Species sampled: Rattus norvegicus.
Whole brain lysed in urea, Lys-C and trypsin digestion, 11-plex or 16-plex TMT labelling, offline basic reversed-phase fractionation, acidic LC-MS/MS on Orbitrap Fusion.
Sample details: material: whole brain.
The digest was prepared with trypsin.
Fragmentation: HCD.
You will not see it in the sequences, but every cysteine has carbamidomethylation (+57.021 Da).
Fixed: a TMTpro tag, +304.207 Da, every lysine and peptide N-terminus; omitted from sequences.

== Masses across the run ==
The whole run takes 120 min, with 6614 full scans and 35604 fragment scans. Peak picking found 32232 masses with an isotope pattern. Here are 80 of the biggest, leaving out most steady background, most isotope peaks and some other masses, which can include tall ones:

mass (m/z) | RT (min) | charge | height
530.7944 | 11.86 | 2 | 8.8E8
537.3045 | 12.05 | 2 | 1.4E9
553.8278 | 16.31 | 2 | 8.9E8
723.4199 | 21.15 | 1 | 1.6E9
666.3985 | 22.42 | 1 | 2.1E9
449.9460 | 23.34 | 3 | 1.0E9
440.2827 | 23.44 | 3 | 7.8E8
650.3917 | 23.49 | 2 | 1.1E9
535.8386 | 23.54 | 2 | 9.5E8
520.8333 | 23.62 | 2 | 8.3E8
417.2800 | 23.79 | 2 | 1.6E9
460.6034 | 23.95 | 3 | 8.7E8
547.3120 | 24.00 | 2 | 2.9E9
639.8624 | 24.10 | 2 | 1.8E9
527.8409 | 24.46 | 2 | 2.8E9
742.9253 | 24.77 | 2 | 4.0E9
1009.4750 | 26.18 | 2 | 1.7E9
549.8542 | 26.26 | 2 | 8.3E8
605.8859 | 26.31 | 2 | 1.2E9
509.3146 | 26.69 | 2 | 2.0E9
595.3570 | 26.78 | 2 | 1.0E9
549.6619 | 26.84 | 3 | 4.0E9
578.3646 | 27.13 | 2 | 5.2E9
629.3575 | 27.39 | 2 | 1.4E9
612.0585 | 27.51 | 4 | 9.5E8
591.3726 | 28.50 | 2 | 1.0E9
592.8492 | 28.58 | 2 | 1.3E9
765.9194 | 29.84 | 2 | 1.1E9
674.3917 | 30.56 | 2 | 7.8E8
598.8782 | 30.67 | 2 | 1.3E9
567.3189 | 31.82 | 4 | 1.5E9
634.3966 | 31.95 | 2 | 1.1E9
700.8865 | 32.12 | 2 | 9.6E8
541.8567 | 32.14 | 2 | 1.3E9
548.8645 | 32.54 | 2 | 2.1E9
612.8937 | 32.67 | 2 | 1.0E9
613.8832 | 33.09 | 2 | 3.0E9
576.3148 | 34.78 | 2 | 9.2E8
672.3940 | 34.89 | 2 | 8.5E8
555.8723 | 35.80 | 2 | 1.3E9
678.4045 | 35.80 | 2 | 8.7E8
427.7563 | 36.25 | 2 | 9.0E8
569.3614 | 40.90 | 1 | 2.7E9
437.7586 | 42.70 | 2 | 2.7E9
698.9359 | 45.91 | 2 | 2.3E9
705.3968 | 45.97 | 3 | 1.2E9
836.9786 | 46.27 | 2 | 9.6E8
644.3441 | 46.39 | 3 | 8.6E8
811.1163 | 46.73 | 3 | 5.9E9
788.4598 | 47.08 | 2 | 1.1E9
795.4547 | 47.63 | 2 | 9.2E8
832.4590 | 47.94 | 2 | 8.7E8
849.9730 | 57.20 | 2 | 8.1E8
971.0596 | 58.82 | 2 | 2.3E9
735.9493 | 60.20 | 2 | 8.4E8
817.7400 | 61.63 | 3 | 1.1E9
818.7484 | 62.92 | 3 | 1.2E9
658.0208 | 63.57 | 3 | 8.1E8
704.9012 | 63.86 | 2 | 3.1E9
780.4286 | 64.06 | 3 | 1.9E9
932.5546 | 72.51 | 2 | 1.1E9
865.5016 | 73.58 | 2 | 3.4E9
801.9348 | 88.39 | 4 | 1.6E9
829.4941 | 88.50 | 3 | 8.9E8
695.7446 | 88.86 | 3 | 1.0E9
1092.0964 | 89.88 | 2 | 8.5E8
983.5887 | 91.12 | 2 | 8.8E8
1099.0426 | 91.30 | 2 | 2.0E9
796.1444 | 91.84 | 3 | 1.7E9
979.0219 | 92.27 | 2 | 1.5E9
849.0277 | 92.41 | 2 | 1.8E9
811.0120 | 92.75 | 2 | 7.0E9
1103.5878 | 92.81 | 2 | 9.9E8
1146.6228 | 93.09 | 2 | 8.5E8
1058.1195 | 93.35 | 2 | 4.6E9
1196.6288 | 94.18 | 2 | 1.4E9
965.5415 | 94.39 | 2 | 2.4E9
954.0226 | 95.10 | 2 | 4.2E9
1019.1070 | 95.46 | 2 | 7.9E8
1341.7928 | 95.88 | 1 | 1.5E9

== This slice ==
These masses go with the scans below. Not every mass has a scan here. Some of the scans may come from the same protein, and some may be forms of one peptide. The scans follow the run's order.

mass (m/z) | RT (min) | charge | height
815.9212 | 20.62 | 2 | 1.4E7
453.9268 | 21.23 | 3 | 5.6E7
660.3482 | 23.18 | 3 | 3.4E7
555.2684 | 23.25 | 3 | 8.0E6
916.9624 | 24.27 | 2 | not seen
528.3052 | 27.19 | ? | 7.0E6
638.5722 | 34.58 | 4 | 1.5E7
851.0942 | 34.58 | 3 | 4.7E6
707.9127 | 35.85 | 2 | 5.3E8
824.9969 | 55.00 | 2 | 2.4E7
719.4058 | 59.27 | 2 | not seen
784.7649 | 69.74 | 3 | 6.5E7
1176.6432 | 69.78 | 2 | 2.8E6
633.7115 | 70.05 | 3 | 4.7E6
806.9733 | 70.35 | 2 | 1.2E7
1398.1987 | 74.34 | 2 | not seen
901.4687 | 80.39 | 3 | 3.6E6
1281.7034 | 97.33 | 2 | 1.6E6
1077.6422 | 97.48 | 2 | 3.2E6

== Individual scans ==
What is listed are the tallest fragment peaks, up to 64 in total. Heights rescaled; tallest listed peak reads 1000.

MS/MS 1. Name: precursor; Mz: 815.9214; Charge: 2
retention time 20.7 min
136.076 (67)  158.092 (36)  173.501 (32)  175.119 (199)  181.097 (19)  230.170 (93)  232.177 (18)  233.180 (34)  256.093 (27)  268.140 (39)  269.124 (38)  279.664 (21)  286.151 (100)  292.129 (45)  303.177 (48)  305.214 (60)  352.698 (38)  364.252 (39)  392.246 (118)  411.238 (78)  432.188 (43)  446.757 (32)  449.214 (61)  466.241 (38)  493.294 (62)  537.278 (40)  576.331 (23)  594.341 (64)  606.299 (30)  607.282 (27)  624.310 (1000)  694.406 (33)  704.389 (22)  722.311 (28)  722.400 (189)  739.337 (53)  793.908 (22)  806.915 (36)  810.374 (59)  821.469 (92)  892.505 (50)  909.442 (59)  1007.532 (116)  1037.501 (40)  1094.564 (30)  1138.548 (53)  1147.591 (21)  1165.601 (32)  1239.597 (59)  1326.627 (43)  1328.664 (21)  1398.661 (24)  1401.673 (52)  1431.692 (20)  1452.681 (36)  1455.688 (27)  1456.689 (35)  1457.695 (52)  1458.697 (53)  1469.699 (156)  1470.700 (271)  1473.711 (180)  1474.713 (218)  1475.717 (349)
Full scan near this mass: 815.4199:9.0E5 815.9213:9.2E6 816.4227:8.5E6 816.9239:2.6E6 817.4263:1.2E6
Marked peaks: 175.119 = y1 +R; 303.177 = y2 +Q; 466.241 = y3 +Y; 537.278 = y4 +A; 624.310 = y5 +S; 739.337 = y6 +D; 810.374 = y7 +A; 909.442 = y8 +V; 1037.501 = y9 +Q; 1138.548 = y10 +T; 1239.597 = y11 +T; 392.246 = b1 +S; 493.294 = b2 +T; 594.341 = b3 +T; 722.400 = b4 +Q; 821.469 = b5 +V; 892.505 = b6 +A; 1007.532 = b7 +D; 1094.564 = b8 +S; 1165.601 = b9 +A; 1328.664 = b10 +Y; 158.092 = y1-NH3; 286.151 = y2-NH3; 449.214 = y3-NH3; 606.299 = y5-H2O; 607.282 = y5-NH3; 722.311 = y6-NH3; 576.331 = b3-H2O; 704.389 = b4-H2O; 1147.591 = b9-H2O; 364.252 = a1; 694.406 = a4; 806.915 = parent-H2O++; 292.129 = int(YQ); 136.076 = Imm-Y; 305.214 = whole tag
Possible peptides:
1. STTQVADSAYQR, very high, 99%
From: Exocyst complex component 4 (Exoc4, Q62824)

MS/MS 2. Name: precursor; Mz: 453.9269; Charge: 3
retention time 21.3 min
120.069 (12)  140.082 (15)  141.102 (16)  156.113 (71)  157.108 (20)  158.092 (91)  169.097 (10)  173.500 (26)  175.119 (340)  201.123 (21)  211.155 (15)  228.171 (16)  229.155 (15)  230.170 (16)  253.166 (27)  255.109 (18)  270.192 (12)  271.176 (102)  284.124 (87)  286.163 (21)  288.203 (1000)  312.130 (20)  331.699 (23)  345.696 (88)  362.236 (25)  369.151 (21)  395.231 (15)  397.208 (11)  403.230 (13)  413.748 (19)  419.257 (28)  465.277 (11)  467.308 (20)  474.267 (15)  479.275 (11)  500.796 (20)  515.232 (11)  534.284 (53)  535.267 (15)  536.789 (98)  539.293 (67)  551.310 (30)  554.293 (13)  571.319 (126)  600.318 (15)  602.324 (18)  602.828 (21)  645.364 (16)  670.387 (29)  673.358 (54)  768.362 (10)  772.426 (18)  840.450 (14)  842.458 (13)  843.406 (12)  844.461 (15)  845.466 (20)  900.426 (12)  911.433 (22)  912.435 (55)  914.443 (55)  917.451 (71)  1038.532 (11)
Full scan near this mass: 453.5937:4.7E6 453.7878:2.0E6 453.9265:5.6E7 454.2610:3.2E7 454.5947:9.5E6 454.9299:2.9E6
Marked peaks: 175.119 = y1 +R; 288.203 = y2 +L; 403.230 = y3 +D; 474.267 = y4 +A; 571.319 = y5 +P; 286.163 = y5++; 670.387 = y6 +V; 413.748 = y7++ +R; 362.236 = b1 +G; 419.257 = b2 +G; 534.284 = b3 +D; 345.696 = b4++ +R; 395.231 = b5++ +V; 479.275 = b7++ +PA; 536.789 = b8++ +D; 157.108 = y1-H2O; 158.092 = y1-NH3; 270.192 = y2-H2O; 271.176 = y2-NH3; 554.293 = y5-NH3; 673.358 = b4-NH3; 772.426 = b5-NH3; 141.102 = int(PA-CO); 169.097 = int(PA); 284.124 = int(PAD); 397.208 = int(PADL)
Possible peptides:
1. GGDRVPADLR, moderate, 70%
2. GGDRVPADIR, very low, 30%
From: Sodium/potassium-transporting ATPase subunit alpha-3 (Atp1a3, P06687) (or a close relative)

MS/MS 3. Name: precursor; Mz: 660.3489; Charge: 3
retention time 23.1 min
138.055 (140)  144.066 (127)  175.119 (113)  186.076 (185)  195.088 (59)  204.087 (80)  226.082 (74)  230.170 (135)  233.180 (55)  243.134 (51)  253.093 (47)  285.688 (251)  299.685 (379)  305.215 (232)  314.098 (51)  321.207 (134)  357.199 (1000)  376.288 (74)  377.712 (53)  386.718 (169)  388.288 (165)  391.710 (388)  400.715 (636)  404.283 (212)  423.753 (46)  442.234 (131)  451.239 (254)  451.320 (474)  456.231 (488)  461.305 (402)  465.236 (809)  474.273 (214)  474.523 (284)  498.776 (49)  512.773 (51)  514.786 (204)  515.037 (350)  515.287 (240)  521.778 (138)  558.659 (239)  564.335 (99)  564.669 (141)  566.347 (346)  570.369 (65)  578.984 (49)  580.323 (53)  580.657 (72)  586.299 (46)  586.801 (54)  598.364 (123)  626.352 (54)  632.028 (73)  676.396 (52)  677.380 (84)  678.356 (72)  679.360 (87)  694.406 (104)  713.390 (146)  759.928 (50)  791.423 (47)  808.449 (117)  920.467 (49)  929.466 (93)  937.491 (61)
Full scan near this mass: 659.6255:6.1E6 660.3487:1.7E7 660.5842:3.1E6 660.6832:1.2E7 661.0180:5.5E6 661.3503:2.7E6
Marked peaks: 451.320 = y1 +K; 566.347 = y2 +D; 694.406 = y3 +Q; 808.449 = y4 +N; 937.491 = y5 +E; 404.283 = b1 +V; 461.305 = b2 +G; 598.364 = b3 +H; 299.685 = b3++; 713.390 = b4 +D; 357.199 = b4++; 400.715 = b5++ +S; 929.466 = b6 +E; 465.236 = b6++; 521.778 = b7++ +L; 586.299 = b8++ +E; 676.396 = y3-H2O; 677.380 = y3-NH3; 791.423 = y4-NH3; 920.467 = y5-NH3; 391.710 = b5-H2O++; 456.231 = b6-H2O++; 512.773 = b7-H2O++; 376.288 = a1; 570.369 = a3; 195.088 = int(GH); 243.134 = int(EL); 253.093 = int(HD); 305.215 = whole tag; 586.801 = b8++ 13C
Possible peptides:
1. VGHDSELENQDK, very high, 99%
From: Cytoplasmic dynein 1 intermediate chain 1 (Dync1i1, Q63100)

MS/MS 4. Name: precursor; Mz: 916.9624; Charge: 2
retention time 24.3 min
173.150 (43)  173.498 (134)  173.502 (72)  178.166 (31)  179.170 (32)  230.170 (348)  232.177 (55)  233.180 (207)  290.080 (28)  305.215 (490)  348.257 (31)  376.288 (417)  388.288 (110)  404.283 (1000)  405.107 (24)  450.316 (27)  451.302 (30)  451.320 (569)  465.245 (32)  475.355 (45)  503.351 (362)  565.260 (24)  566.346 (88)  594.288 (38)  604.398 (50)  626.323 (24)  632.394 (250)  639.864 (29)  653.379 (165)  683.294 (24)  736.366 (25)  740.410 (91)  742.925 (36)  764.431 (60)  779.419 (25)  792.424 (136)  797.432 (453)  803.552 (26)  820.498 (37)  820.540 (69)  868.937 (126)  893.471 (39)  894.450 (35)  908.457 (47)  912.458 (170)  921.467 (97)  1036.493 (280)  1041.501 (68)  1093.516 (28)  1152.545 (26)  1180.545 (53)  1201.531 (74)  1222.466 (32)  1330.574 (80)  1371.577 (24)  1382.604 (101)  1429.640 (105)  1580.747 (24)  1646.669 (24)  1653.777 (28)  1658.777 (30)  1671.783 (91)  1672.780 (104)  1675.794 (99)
Marked peaks: 451.320 = y1 +K; 566.346 = y2 +D; 653.379 = y3 +S; 740.410 = y4 +S; 797.432 = y5 +G; 912.458 = y6 +D; 1041.501 = y7 +E; 1201.531 = y8 +C; 1330.574 = y9 +E; 1429.640 = y10 +V; 404.283 = b1 +V; 503.351 = b2 +V; 632.394 = b3 +E; 792.424 = b4 +C; 921.467 = b5 +E; 1036.493 = b6 +D; 1093.516 = b7 +G; 1180.545 = b8 +S; 1382.604 = b10 +SD; 779.419 = y5-H2O; 894.450 = y6-H2O; 376.288 = a1; 475.355 = a2; 604.398 = a3; 764.431 = a4; 893.471 = a5; 1152.545 = a8; 908.457 = parent-NH3++; 290.080 = int(EC); 405.107 = int(CED); 305.215 = whole tag
Possible peptides:
1. VVECEDGSSDK, very high, 99%
From: Family with sequence similarity 169, member A (Fam169a, A0A8I6G2A6)

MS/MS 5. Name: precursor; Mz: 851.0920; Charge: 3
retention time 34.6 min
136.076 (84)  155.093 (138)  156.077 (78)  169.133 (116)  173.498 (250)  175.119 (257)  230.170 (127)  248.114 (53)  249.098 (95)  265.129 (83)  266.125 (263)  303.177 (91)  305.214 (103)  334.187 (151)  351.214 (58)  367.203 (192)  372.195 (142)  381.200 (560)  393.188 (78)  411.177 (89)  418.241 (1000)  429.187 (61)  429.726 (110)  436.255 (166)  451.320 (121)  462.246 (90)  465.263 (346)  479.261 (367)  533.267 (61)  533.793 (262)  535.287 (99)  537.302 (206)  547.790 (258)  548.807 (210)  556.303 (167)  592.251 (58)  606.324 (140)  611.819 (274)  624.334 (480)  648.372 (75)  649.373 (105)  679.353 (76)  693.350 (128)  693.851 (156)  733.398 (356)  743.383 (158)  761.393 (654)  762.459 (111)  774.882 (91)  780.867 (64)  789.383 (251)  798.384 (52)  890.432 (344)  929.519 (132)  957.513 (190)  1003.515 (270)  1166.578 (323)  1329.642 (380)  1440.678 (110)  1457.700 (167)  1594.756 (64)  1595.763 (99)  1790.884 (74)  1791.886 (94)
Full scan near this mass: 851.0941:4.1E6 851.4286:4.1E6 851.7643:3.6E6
Marked peaks: 175.119 = y1 +R; 418.241 = y4 +GSV; 533.267 = y5 +D; 789.383 = y8 +GAQ; 890.432 = y9 +T; 1003.515 = y10 +L; 1166.578 = y11 +Y; 1329.642 = y12 +Y; 1457.700 = y13 +Q; 1594.756 = y14 +H; 1790.884 = y16 +PV; 436.255 = b1 +M; 537.302 = b2 +T; 624.334 = b3 +S; 761.393 = b4 +H; 381.200 = b4++; 429.726 = b5++ +P; 957.513 = b6 +V; 479.261 = b6++; 547.790 = b7++ +H; 611.819 = b8++ +Q; 693.350 = b9++ +Y; 774.882 = b10++ +Y; 1440.678 = y13-NH3; 606.324 = b3-H2O; 743.383 = b4-H2O; 372.195 = b4-H2O++; 733.398 = a4; 929.519 = a6; 266.125 = int(HQ); 334.187 = int(HPV); 429.187 = int(HQY); 462.246 = int(PVHQ); 592.251 = int(HQYY); 136.076 = Imm-Y; 305.214 = whole tag; 693.851 = b9++ 13C; 1595.763 = y14 13C; 1791.886 = y16 13C
Possible peptides:
1. MTSHPVHQYYLTGAQDGSVR, very high, 99%
From: Dmx-like 2 (Dmxl2, F1M3W5)

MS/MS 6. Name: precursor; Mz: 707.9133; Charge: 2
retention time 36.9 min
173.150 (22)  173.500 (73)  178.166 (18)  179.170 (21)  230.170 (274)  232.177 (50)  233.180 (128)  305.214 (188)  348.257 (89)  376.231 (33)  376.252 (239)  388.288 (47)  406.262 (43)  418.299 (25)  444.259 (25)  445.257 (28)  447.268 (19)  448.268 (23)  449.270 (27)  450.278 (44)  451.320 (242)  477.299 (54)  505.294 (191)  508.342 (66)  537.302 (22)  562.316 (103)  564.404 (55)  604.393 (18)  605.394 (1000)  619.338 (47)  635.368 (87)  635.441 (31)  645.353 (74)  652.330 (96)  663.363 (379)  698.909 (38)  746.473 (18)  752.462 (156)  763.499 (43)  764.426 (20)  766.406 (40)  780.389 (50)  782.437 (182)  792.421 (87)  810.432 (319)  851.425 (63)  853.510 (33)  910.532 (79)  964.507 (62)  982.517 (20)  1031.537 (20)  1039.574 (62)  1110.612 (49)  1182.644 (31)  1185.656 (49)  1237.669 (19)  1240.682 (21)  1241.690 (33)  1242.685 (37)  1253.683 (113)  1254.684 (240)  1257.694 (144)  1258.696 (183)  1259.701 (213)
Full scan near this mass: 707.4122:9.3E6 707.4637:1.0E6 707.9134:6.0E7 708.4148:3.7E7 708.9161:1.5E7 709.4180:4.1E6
Marked peaks: 451.320 = y1 +K; 564.404 = y2 +L; 635.441 = y3 +A; 763.499 = y4 +Q; 406.262 = b1 +T; 537.302 = b2 +M; 652.330 = b3 +D; 780.389 = b4 +Q; 851.425 = b5 +A; 964.507 = b6 +L; 746.473 = y4-NH3; 698.909 = parent-H2O++; 305.214 = whole tag
Possible peptides:
1. TMDQALK, very high, 99%
From: Isoform 2 of Tropomyosin beta chain (Tpm2, P58775-2)

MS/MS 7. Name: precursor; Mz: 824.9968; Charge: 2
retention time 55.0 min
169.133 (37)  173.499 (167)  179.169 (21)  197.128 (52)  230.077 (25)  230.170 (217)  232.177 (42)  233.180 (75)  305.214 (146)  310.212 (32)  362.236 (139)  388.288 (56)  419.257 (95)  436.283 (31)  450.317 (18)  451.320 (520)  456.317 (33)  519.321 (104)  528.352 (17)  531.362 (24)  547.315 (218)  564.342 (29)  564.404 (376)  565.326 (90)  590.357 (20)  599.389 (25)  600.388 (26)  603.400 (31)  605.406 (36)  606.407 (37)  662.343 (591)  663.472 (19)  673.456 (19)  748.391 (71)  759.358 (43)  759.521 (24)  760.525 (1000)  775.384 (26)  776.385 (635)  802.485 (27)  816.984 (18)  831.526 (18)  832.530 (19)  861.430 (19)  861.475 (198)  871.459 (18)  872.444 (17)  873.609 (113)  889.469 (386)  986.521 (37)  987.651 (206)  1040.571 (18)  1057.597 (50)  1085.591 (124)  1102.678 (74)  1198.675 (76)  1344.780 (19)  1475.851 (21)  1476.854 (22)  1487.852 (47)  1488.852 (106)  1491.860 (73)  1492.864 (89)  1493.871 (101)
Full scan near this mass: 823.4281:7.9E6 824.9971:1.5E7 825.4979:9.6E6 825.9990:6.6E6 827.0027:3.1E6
Marked peaks: 451.320 = y1 +K; 564.404 = y2 +L; 663.472 = y3 +V; 760.525 = y4 +P; 873.609 = y5 +I; 987.651 = y6 +N; 1102.678 = y7 +D; 362.236 = b1 +G; 419.257 = b2 +G; 547.315 = b3 +Q; 662.343 = b4 +D; 776.385 = b5 +N; 889.469 = b6 +I; 986.521 = b7 +P; 1085.591 = b8 +V; 1198.675 = b9 +L; 759.358 = b5-NH3; 871.459 = b6-H2O; 872.444 = b6-NH3; 519.321 = a3; 748.391 = a5; 861.475 = a6; 1057.597 = a8; 169.133 = int(PV-CO); 197.128 = int(PV); 230.077 = int(DN); 310.212 = int(IPV); 305.214 = whole tag
Possible peptides:
1. GGQDNIPVLK, very high, 99%
From: Sodium/potassium-transporting ATPase subunit alpha-3 (Atp1a3, P06687)

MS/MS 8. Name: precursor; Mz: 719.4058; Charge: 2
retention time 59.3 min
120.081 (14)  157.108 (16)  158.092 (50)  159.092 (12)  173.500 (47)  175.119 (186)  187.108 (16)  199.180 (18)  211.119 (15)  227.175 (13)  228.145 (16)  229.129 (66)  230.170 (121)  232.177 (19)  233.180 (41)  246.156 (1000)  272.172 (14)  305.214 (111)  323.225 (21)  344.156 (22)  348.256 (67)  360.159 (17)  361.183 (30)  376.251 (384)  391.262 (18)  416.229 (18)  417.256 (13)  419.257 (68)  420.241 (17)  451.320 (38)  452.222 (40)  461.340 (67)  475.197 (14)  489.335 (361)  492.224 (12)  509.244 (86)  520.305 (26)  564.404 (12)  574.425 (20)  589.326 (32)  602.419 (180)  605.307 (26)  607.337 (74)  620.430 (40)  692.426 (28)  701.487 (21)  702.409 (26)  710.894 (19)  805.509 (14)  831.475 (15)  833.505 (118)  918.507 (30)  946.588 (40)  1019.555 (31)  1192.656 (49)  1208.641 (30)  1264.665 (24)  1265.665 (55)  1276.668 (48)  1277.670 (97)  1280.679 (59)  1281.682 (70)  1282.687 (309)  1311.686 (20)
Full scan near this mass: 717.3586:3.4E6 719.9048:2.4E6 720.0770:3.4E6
Marked peaks: 175.119 = y1 +R; 246.156 = y2 +A; 361.183 = y3 +D; 492.224 = y4 +M; 605.307 = y5 +I; 831.475 = y7 +LI; 918.507 = y8 +S; 1019.555 = y9 +T; 419.257 = b1 +N; 520.305 = b2 +T; 607.337 = b3 +S; 833.505 = b5 +LI; 946.588 = b6 +I; 1192.656 = b8 +MD; 157.108 = y1-H2O; 158.092 = y1-NH3; 228.145 = y2-H2O; 229.129 = y2-NH3; 344.156 = y3-NH3; 475.197 = y4-NH3; 589.326 = b3-H2O; 702.409 = b4-H2O; 391.262 = a1; 805.509 = a5; 710.894 = parent-NH3++; 199.180 = int(LI-CO); 227.175 = int(LI); 360.159 = int(IMD); 305.214 = whole tag
Possible peptides:
1. NTSLIIMDAR, very high, 99%
From: Ubiquitin carboxyl-terminal hydrolase 8 (Usp8, D3ZN39)

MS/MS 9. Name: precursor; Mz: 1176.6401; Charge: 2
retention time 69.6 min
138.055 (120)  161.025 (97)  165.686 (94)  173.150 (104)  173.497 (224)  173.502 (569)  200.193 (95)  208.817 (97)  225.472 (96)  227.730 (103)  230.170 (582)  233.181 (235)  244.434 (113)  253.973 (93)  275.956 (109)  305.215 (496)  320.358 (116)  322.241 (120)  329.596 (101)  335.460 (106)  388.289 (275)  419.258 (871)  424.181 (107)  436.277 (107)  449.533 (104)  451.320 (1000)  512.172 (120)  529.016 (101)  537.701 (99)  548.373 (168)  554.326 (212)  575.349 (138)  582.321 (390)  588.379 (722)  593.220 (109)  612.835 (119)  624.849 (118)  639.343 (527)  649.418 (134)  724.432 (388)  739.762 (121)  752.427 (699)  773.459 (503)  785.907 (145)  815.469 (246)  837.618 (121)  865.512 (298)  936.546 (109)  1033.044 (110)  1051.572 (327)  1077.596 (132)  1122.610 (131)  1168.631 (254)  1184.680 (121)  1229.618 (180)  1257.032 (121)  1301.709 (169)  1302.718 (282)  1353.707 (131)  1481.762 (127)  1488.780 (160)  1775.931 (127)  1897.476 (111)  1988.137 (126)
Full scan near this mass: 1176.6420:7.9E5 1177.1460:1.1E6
Marked peaks: 451.320 = y1 +K; 588.379 = y2 +H; 773.459 = y4 +GQ; 1301.709 = y9; 419.258 = b1 +N; 582.321 = b2 +Y; 639.343 = b3 +G; 752.427 = b4 +I; 865.512 = b5 +L; 936.546 = b6 +A; 1051.572 = b7 +D; 1122.610 = b8 +A; 554.326 = a2; 724.432 = a4; 305.215 = whole tag
Possible peptides:
1. NYGILADATEQVGQHK, very high, 99%
From: Apoptosis inhibitor 5 (Api5, B1WC49)

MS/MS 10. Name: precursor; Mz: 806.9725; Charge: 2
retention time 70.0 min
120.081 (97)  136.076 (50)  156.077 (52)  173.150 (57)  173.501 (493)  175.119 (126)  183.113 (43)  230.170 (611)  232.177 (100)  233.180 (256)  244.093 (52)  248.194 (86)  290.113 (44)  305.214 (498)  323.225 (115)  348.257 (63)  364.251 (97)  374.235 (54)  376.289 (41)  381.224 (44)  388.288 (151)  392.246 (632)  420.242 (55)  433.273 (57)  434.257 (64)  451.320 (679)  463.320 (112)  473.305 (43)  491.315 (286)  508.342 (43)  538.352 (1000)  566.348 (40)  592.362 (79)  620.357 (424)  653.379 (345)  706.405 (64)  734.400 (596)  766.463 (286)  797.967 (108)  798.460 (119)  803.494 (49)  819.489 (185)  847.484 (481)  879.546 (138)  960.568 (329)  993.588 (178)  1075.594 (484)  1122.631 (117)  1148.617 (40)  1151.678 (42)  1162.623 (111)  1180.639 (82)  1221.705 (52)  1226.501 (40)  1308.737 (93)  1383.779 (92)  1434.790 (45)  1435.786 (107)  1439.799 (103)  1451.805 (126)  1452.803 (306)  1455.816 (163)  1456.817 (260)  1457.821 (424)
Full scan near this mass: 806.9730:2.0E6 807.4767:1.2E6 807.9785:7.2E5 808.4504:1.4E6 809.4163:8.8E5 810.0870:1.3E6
Marked peaks: 451.320 = y1 +K; 538.352 = y2 +S; 653.379 = y3 +D; 766.463 = y4 +L; 879.546 = y5 +L; 993.588 = y6 +N; 1122.631 = y7 +E; 1221.705 = y8 +V; 392.246 = b1 +S; 491.315 = b2 +V; 620.357 = b3 +E; 734.400 = b4 +N; 847.484 = b5 +L; 960.568 = b6 +L; 1075.594 = b7 +D; 1162.623 = b8 +S; 473.305 = b2-H2O; 364.251 = a1; 463.320 = a2; 592.362 = a3; 706.405 = a4; 819.489 = a5; 797.967 = parent-H2O++; 798.460 = parent-NH3++; 244.093 = int(EN); 305.214 = whole tag
Possible peptides:
1. SVENLLDSK, very high, 99%
From: Ubiquitin carboxyl-terminal hydrolase 8 (Usp8, D3ZN39)

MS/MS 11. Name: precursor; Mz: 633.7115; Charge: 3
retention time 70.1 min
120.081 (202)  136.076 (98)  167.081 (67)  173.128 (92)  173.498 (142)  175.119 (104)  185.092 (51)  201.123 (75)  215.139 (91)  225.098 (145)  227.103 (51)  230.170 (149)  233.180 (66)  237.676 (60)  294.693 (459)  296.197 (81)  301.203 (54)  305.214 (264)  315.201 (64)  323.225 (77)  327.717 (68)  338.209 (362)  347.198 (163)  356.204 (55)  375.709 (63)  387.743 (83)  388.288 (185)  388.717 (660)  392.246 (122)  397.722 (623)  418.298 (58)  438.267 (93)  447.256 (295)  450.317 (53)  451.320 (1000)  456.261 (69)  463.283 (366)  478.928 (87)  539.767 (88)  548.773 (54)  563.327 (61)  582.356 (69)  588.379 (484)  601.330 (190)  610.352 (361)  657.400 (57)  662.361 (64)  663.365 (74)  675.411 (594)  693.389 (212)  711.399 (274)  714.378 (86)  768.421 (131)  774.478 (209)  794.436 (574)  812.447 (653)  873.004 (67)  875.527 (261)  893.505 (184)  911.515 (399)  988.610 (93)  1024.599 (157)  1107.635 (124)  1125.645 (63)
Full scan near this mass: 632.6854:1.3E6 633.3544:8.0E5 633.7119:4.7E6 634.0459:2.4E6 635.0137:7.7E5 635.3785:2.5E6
Marked peaks: 451.320 = y1 +K; 588.379 = y2 +H; 294.693 = y2++; 675.411 = y3 +S; 338.209 = y3++; 774.478 = y4 +V; 387.743 = y4++; 875.527 = y5 +T; 438.267 = y5++; 988.610 = y6 +L; 392.246 = b1 +S; 463.283 = b2 +A; 610.352 = b3 +F; 711.399 = b4 +T; 812.447 = b5 +T; 911.515 = b6 +V; 1024.599 = b7 +L; 1125.645 = b8 +T; 657.400 = y3-H2O; 693.389 = b4-H2O; 794.436 = b5-H2O; 893.505 = b6-H2O; 1107.635 = b8-H2O; 582.356 = a3; 173.128 = int(TV-CO); 201.123 = int(TV); 215.139 = int(LT); 225.098 = int(SH); 120.081 = Imm-F; 305.214 = whole tag
Possible peptides:
1. SAFTTVLTVSHK, very high, 99%
From: Dmx-like 2 (Dmxl2, F1M3W5)

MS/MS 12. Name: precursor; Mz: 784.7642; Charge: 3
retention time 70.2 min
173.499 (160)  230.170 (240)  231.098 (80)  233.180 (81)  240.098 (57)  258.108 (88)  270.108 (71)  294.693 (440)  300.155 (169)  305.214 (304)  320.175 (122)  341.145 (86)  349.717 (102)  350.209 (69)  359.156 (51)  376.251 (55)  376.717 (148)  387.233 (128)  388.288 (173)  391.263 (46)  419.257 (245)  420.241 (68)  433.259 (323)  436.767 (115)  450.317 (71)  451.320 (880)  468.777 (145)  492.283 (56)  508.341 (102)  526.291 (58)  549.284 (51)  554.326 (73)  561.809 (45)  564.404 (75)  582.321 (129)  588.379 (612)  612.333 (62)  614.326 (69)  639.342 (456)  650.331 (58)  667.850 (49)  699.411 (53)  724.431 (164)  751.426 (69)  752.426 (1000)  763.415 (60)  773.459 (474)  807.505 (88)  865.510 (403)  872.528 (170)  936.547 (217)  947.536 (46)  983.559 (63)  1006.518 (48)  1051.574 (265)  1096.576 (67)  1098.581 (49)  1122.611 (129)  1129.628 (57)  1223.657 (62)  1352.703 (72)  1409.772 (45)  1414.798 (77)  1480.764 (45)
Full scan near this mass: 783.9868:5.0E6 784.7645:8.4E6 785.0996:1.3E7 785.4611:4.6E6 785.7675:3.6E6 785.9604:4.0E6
Same neutral mass as scan 9, in a different charge state. Shared peaks include that scan's b4, b5, b6, b7, b8, y1, y2 and y4.
Marked peaks: 451.320 = y1 +K; 588.379 = y2 +H; 294.693 = y2++; 773.459 = y4 +GQ; 387.233 = y4++; 872.528 = y5 +V; 436.767 = y5++; 1129.628 = y7 +EQ; 419.257 = b1 +N; 582.321 = b2 +Y; 639.342 = b3 +G; 752.426 = b4 +I; 865.510 = b5 +L; 936.547 = b6 +A; 1051.574 = b7 +D; 1122.611 = b8 +A; 1223.657 = b9 +T; 1352.703 = b10 +E; 1480.764 = b11 +Q; 699.411 = y3-NH3; 350.209 = y3-NH3++; 983.559 = y6-NH3; 492.283 = y6-NH3++; 391.263 = a1; 554.326 = a2; 724.431 = a4; 231.098 = int(TE); 240.098 = int(EQ-H2O); 258.108 = int(EQ); 300.155 = int(LAD); 341.145 = int(TEQ-H2O); 359.156 = int(TEQ); 305.214 = whole tag
Possible peptides:
1. NYGILADATEQVGQHK, very high, 99%
From: Apoptosis inhibitor 5 (Api5, B1WC49)

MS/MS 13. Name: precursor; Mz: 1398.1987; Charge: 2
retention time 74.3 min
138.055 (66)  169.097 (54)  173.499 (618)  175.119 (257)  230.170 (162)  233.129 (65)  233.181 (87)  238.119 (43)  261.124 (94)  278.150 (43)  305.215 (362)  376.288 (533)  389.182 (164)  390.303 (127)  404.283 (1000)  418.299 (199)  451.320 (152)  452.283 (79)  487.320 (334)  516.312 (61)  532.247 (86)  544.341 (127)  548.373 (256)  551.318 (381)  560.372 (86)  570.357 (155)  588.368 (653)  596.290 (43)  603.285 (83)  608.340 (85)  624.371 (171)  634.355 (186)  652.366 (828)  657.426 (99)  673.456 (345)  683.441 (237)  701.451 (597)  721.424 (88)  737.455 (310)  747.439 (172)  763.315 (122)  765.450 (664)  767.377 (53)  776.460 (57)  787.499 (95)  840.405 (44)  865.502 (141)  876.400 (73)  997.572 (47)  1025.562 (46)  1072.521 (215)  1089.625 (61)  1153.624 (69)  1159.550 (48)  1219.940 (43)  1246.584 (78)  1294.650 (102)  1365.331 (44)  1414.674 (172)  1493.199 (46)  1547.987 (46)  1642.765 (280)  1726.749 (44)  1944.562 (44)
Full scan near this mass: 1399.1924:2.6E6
Marked peaks: 175.119 = y1 +R; 532.247 = y5; 603.285 = y6 +A; 763.315 = y7 +C; 876.400 = y8 +I; 1072.521 = y10 +PV; 1159.550 = y11 +S; 1246.584 = y12 +S; 1414.674 = y14 +PA; 1642.765 = y16 +PM; 404.283 = b1 +V; 551.318 = b2 +M(+15.99); 652.366 = b3 +T; 765.450 = b4 +I; 1025.562 = b6 +PY; 1153.624 = b7 +Q; 487.320 = b2-CH4SO; 588.368 = b3-CH4SO; 634.355 = b3-H2O; 701.451 = b4-CH4SO; 747.439 = b4-H2O; 1089.625 = b7-CH4SO; 376.288 = a1; 624.371 = a3; 737.455 = a4; 997.572 = a6; 169.097 = int(PA); 233.129 = int(PY-CO); 261.124 = int(PY); 389.182 = int(PYQ); 305.215 = whole tag
Possible peptides:
1. VM(+15.99)TIPYQPMPASSPVICAGGQDR, very high, 99%
From: Poly(rC) binding protein 1 (Pcbp1, A0A8I6AH91)

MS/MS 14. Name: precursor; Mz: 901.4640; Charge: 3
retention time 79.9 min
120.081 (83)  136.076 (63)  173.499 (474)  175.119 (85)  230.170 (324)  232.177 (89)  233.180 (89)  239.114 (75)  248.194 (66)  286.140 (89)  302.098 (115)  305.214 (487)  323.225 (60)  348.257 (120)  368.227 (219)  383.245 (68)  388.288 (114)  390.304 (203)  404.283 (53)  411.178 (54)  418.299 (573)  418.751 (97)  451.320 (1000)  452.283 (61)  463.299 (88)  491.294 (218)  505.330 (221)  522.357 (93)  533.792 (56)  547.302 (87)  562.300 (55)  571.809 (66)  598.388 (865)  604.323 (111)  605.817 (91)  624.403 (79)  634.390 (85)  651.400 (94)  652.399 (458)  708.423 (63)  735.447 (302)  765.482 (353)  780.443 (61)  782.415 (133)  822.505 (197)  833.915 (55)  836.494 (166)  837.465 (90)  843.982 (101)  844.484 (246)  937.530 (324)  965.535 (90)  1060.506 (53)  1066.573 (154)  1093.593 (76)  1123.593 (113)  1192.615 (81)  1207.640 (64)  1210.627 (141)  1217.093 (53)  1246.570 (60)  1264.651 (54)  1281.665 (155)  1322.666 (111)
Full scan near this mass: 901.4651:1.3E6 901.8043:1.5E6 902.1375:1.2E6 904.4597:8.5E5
Marked peaks: 451.320 = y1 +K; 598.388 = y2 +F; 735.447 = y3 +H; 368.227 = y3++; 836.494 = y4 +T; 418.751 = y4++; 965.535 = y5 +E; 1093.593 = y7 +GA; 547.302 = y7++; 1207.640 = y8 +N; 604.323 = y8++; 1322.666 = y9 +D; 418.299 = b1 +I; 505.330 = b2 +S; 652.399 = b3 +F; 765.482 = b4 +L; 822.505 = b5 +G; 937.530 = b6 +D; 1066.573 = b7 +E; 1123.593 = b8 +G; 1210.627 = b9 +S; 1281.665 = b10 +A; 634.390 = b3-H2O; 1192.615 = b9-H2O; 390.304 = a1; 624.403 = a3; 239.114 = int(TH); 286.140 = int(LGD); 302.098 = int(GDE); 120.081 = Imm-F; 305.214 = whole tag
Possible peptides:
1. ISFLGDEGSAVDNGAETHFK, very high, 99%
From: Myotubularin-related protein 12 (Mtmr12, Q5FVM6)

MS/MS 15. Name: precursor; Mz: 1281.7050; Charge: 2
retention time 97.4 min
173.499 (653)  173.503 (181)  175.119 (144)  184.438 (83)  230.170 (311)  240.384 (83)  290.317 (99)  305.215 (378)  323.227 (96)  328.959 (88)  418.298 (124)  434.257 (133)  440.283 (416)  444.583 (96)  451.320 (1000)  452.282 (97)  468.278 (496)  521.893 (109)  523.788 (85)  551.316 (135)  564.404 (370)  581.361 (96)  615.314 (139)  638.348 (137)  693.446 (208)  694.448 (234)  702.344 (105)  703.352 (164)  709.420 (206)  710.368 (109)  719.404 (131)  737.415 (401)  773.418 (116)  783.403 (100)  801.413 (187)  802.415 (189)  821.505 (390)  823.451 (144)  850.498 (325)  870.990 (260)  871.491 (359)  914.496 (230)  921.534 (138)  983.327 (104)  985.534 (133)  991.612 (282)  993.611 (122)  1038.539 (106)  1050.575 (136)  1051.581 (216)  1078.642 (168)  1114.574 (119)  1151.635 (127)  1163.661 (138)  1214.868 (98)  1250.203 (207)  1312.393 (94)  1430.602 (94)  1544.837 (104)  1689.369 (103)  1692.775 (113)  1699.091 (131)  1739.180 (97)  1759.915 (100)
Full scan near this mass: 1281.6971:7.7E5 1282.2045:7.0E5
Marked peaks: 451.320 = y1 +K; 564.404 = y2 +L; 693.446 = y3 +E; 821.505 = y5 +GA; 991.612 = y7 +GL; 1078.642 = y8 +S; 468.278 = b1 +Y; 615.314 = b2 +M(+15.99); 702.344 = b3 +S; 801.413 = b4 +V; 914.496 = b5 +I; 985.534 = b6 +A; 1114.574 = b7 +E; 551.316 = b2-CH4SO; 638.348 = b3-CH4SO; 737.415 = b4-CH4SO; 783.403 = b4-H2O; 850.498 = b5-CH4SO; 921.534 = b6-CH4SO; 1050.575 = b7-CH4SO; 1163.661 = b8-CH4SO; 440.283 = a1; 773.418 = a4; 305.215 = whole tag; 802.415 = b4 13C
Possible peptides:
1. YM(+15.99)SVIAELEQSGLGAELK, very high, 99%
From: ATP synthase mitochondrial F1 complex assembly factor 1 (Predicted), isoform CRA_a (Atpaf1, A6JZ48)

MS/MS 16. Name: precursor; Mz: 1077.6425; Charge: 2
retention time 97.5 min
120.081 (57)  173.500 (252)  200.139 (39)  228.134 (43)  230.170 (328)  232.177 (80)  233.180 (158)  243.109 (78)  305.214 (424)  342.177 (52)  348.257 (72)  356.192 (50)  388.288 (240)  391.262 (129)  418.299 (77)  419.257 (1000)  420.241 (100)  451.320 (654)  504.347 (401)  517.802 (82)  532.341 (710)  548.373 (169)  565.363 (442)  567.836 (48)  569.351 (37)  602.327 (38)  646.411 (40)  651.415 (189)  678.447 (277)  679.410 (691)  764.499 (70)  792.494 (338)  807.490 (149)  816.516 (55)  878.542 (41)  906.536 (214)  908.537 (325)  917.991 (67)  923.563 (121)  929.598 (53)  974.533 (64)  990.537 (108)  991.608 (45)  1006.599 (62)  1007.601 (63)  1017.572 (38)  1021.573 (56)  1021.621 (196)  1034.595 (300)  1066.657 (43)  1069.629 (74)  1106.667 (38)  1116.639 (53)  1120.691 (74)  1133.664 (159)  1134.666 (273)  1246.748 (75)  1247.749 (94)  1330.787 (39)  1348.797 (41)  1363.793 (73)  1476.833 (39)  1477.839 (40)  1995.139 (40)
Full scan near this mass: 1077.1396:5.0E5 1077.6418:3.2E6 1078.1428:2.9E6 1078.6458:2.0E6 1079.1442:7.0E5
Marked peaks: 451.320 = y1 +K; 565.363 = y2 +N; 678.447 = y3 +I; 807.490 = y4 +E; 908.537 = y5 +T; 1021.621 = y6 +L; 1120.691 = y7 +V; 419.257 = b1 +N; 532.341 = b2 +I; 679.410 = b3 +F; 792.494 = b4 +L; 906.536 = b5 +N; 1034.595 = b6 +Q; 1133.664 = b7 +V; 1246.748 = b8 +L; 1476.833 = b10 +TE; 1017.572 = b6-NH3; 1116.639 = b7-NH3; 391.262 = a1; 504.347 = a2; 651.415 = a3; 764.499 = a4; 878.542 = a5; 1006.599 = a6; 200.139 = int(LN-CO); 228.134 = int(LN); 243.109 = int(NQ); 342.177 = int(NQV); 356.192 = int(LNQ); 120.081 = Imm-F; 305.214 = whole tag; 1007.601 = a6 13C; 1247.749 = b8 13C
Possible peptides:
1. NIFLNQVLTEINK, very high, 99%
From: Exocyst complex component 4 (Exoc4, Q62824)
Looks chimeric with: LVEGILHAPDAGWGNLVYVVNYPK, 3+, precursor 1078.27. Ions: 548.373 = y2; 646.411 = b3; 816.516 = b5; 929.598 = b6; 1066.657 = b7; 1477.839 = b12

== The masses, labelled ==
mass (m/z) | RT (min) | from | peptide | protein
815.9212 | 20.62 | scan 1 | STTQVADSAYQR | Exoc4
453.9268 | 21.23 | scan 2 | GGDRVPADLR (I or L uncertain) | Atp1a3 (or a close relative)
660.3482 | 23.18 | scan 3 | VGHDSELENQDK | Dync1i1
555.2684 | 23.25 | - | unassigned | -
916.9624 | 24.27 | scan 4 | VVECEDGSSDK | Fam169a
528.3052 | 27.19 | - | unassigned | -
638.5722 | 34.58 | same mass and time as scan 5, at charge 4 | MTSHPVHQYYLTGAQDGSVR | Dmxl2
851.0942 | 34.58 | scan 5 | MTSHPVHQYYLTGAQDGSVR | Dmxl2
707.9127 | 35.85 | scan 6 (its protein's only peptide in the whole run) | TMDQALK | Tpm2 (rests on one peptide)
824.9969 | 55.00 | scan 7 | GGQDNIPVLK | Atp1a3
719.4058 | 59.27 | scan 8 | NTSLIIMDAR | Usp8
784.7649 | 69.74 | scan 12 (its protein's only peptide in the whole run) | NYGILADATEQVGQHK | Api5 (rests on one peptide)
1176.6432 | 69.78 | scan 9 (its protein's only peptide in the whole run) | NYGILADATEQVGQHK | Api5 (rests on one peptide)
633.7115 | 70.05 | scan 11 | SAFTTVLTVSHK | Dmxl2
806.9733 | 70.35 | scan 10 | SVENLLDSK | Usp8
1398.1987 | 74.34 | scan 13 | VM(+15.99)TIPYQPMPASSPVICAGGQDR | Pcbp1
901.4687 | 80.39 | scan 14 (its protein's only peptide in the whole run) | ISFLGDEGSAVDNGAETHFK | Mtmr12 (rests on one peptide)
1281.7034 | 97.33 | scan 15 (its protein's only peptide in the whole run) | YM(+15.99)SVIAELEQSGLGAELK | Atpaf1 (rests on one peptide)
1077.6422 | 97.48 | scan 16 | NIFLNQVLTEINK | Exoc4

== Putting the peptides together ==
- Scans 1 and 16: 2 peptides of Exocyst complex component 4 (Exoc4, Q62824). These scans cover residues 315-326 and 535-547 of its 975 residues.
- Scans 2 and 7: 2 peptides of Sodium/potassium-transporting ATPase subunit alpha-3 (Atp1a3, P06687). These scans cover residues 185-194 and 425-434 of its 1013 residues. 1 of the peptides could also come from a close relative.
- Scans 5 and 11: 2 peptides of Dmx-like 2 (Dmxl2, F1M3W5). These scans cover residues 632-643 and 2789-2808 of its 3056 residues.
- Scans 8 and 10: 2 peptides of Ubiquitin carboxyl-terminal hydrolase 8 (Usp8, D3ZN39). These scans cover residues 153-161 and 196-205 of its 1081 residues.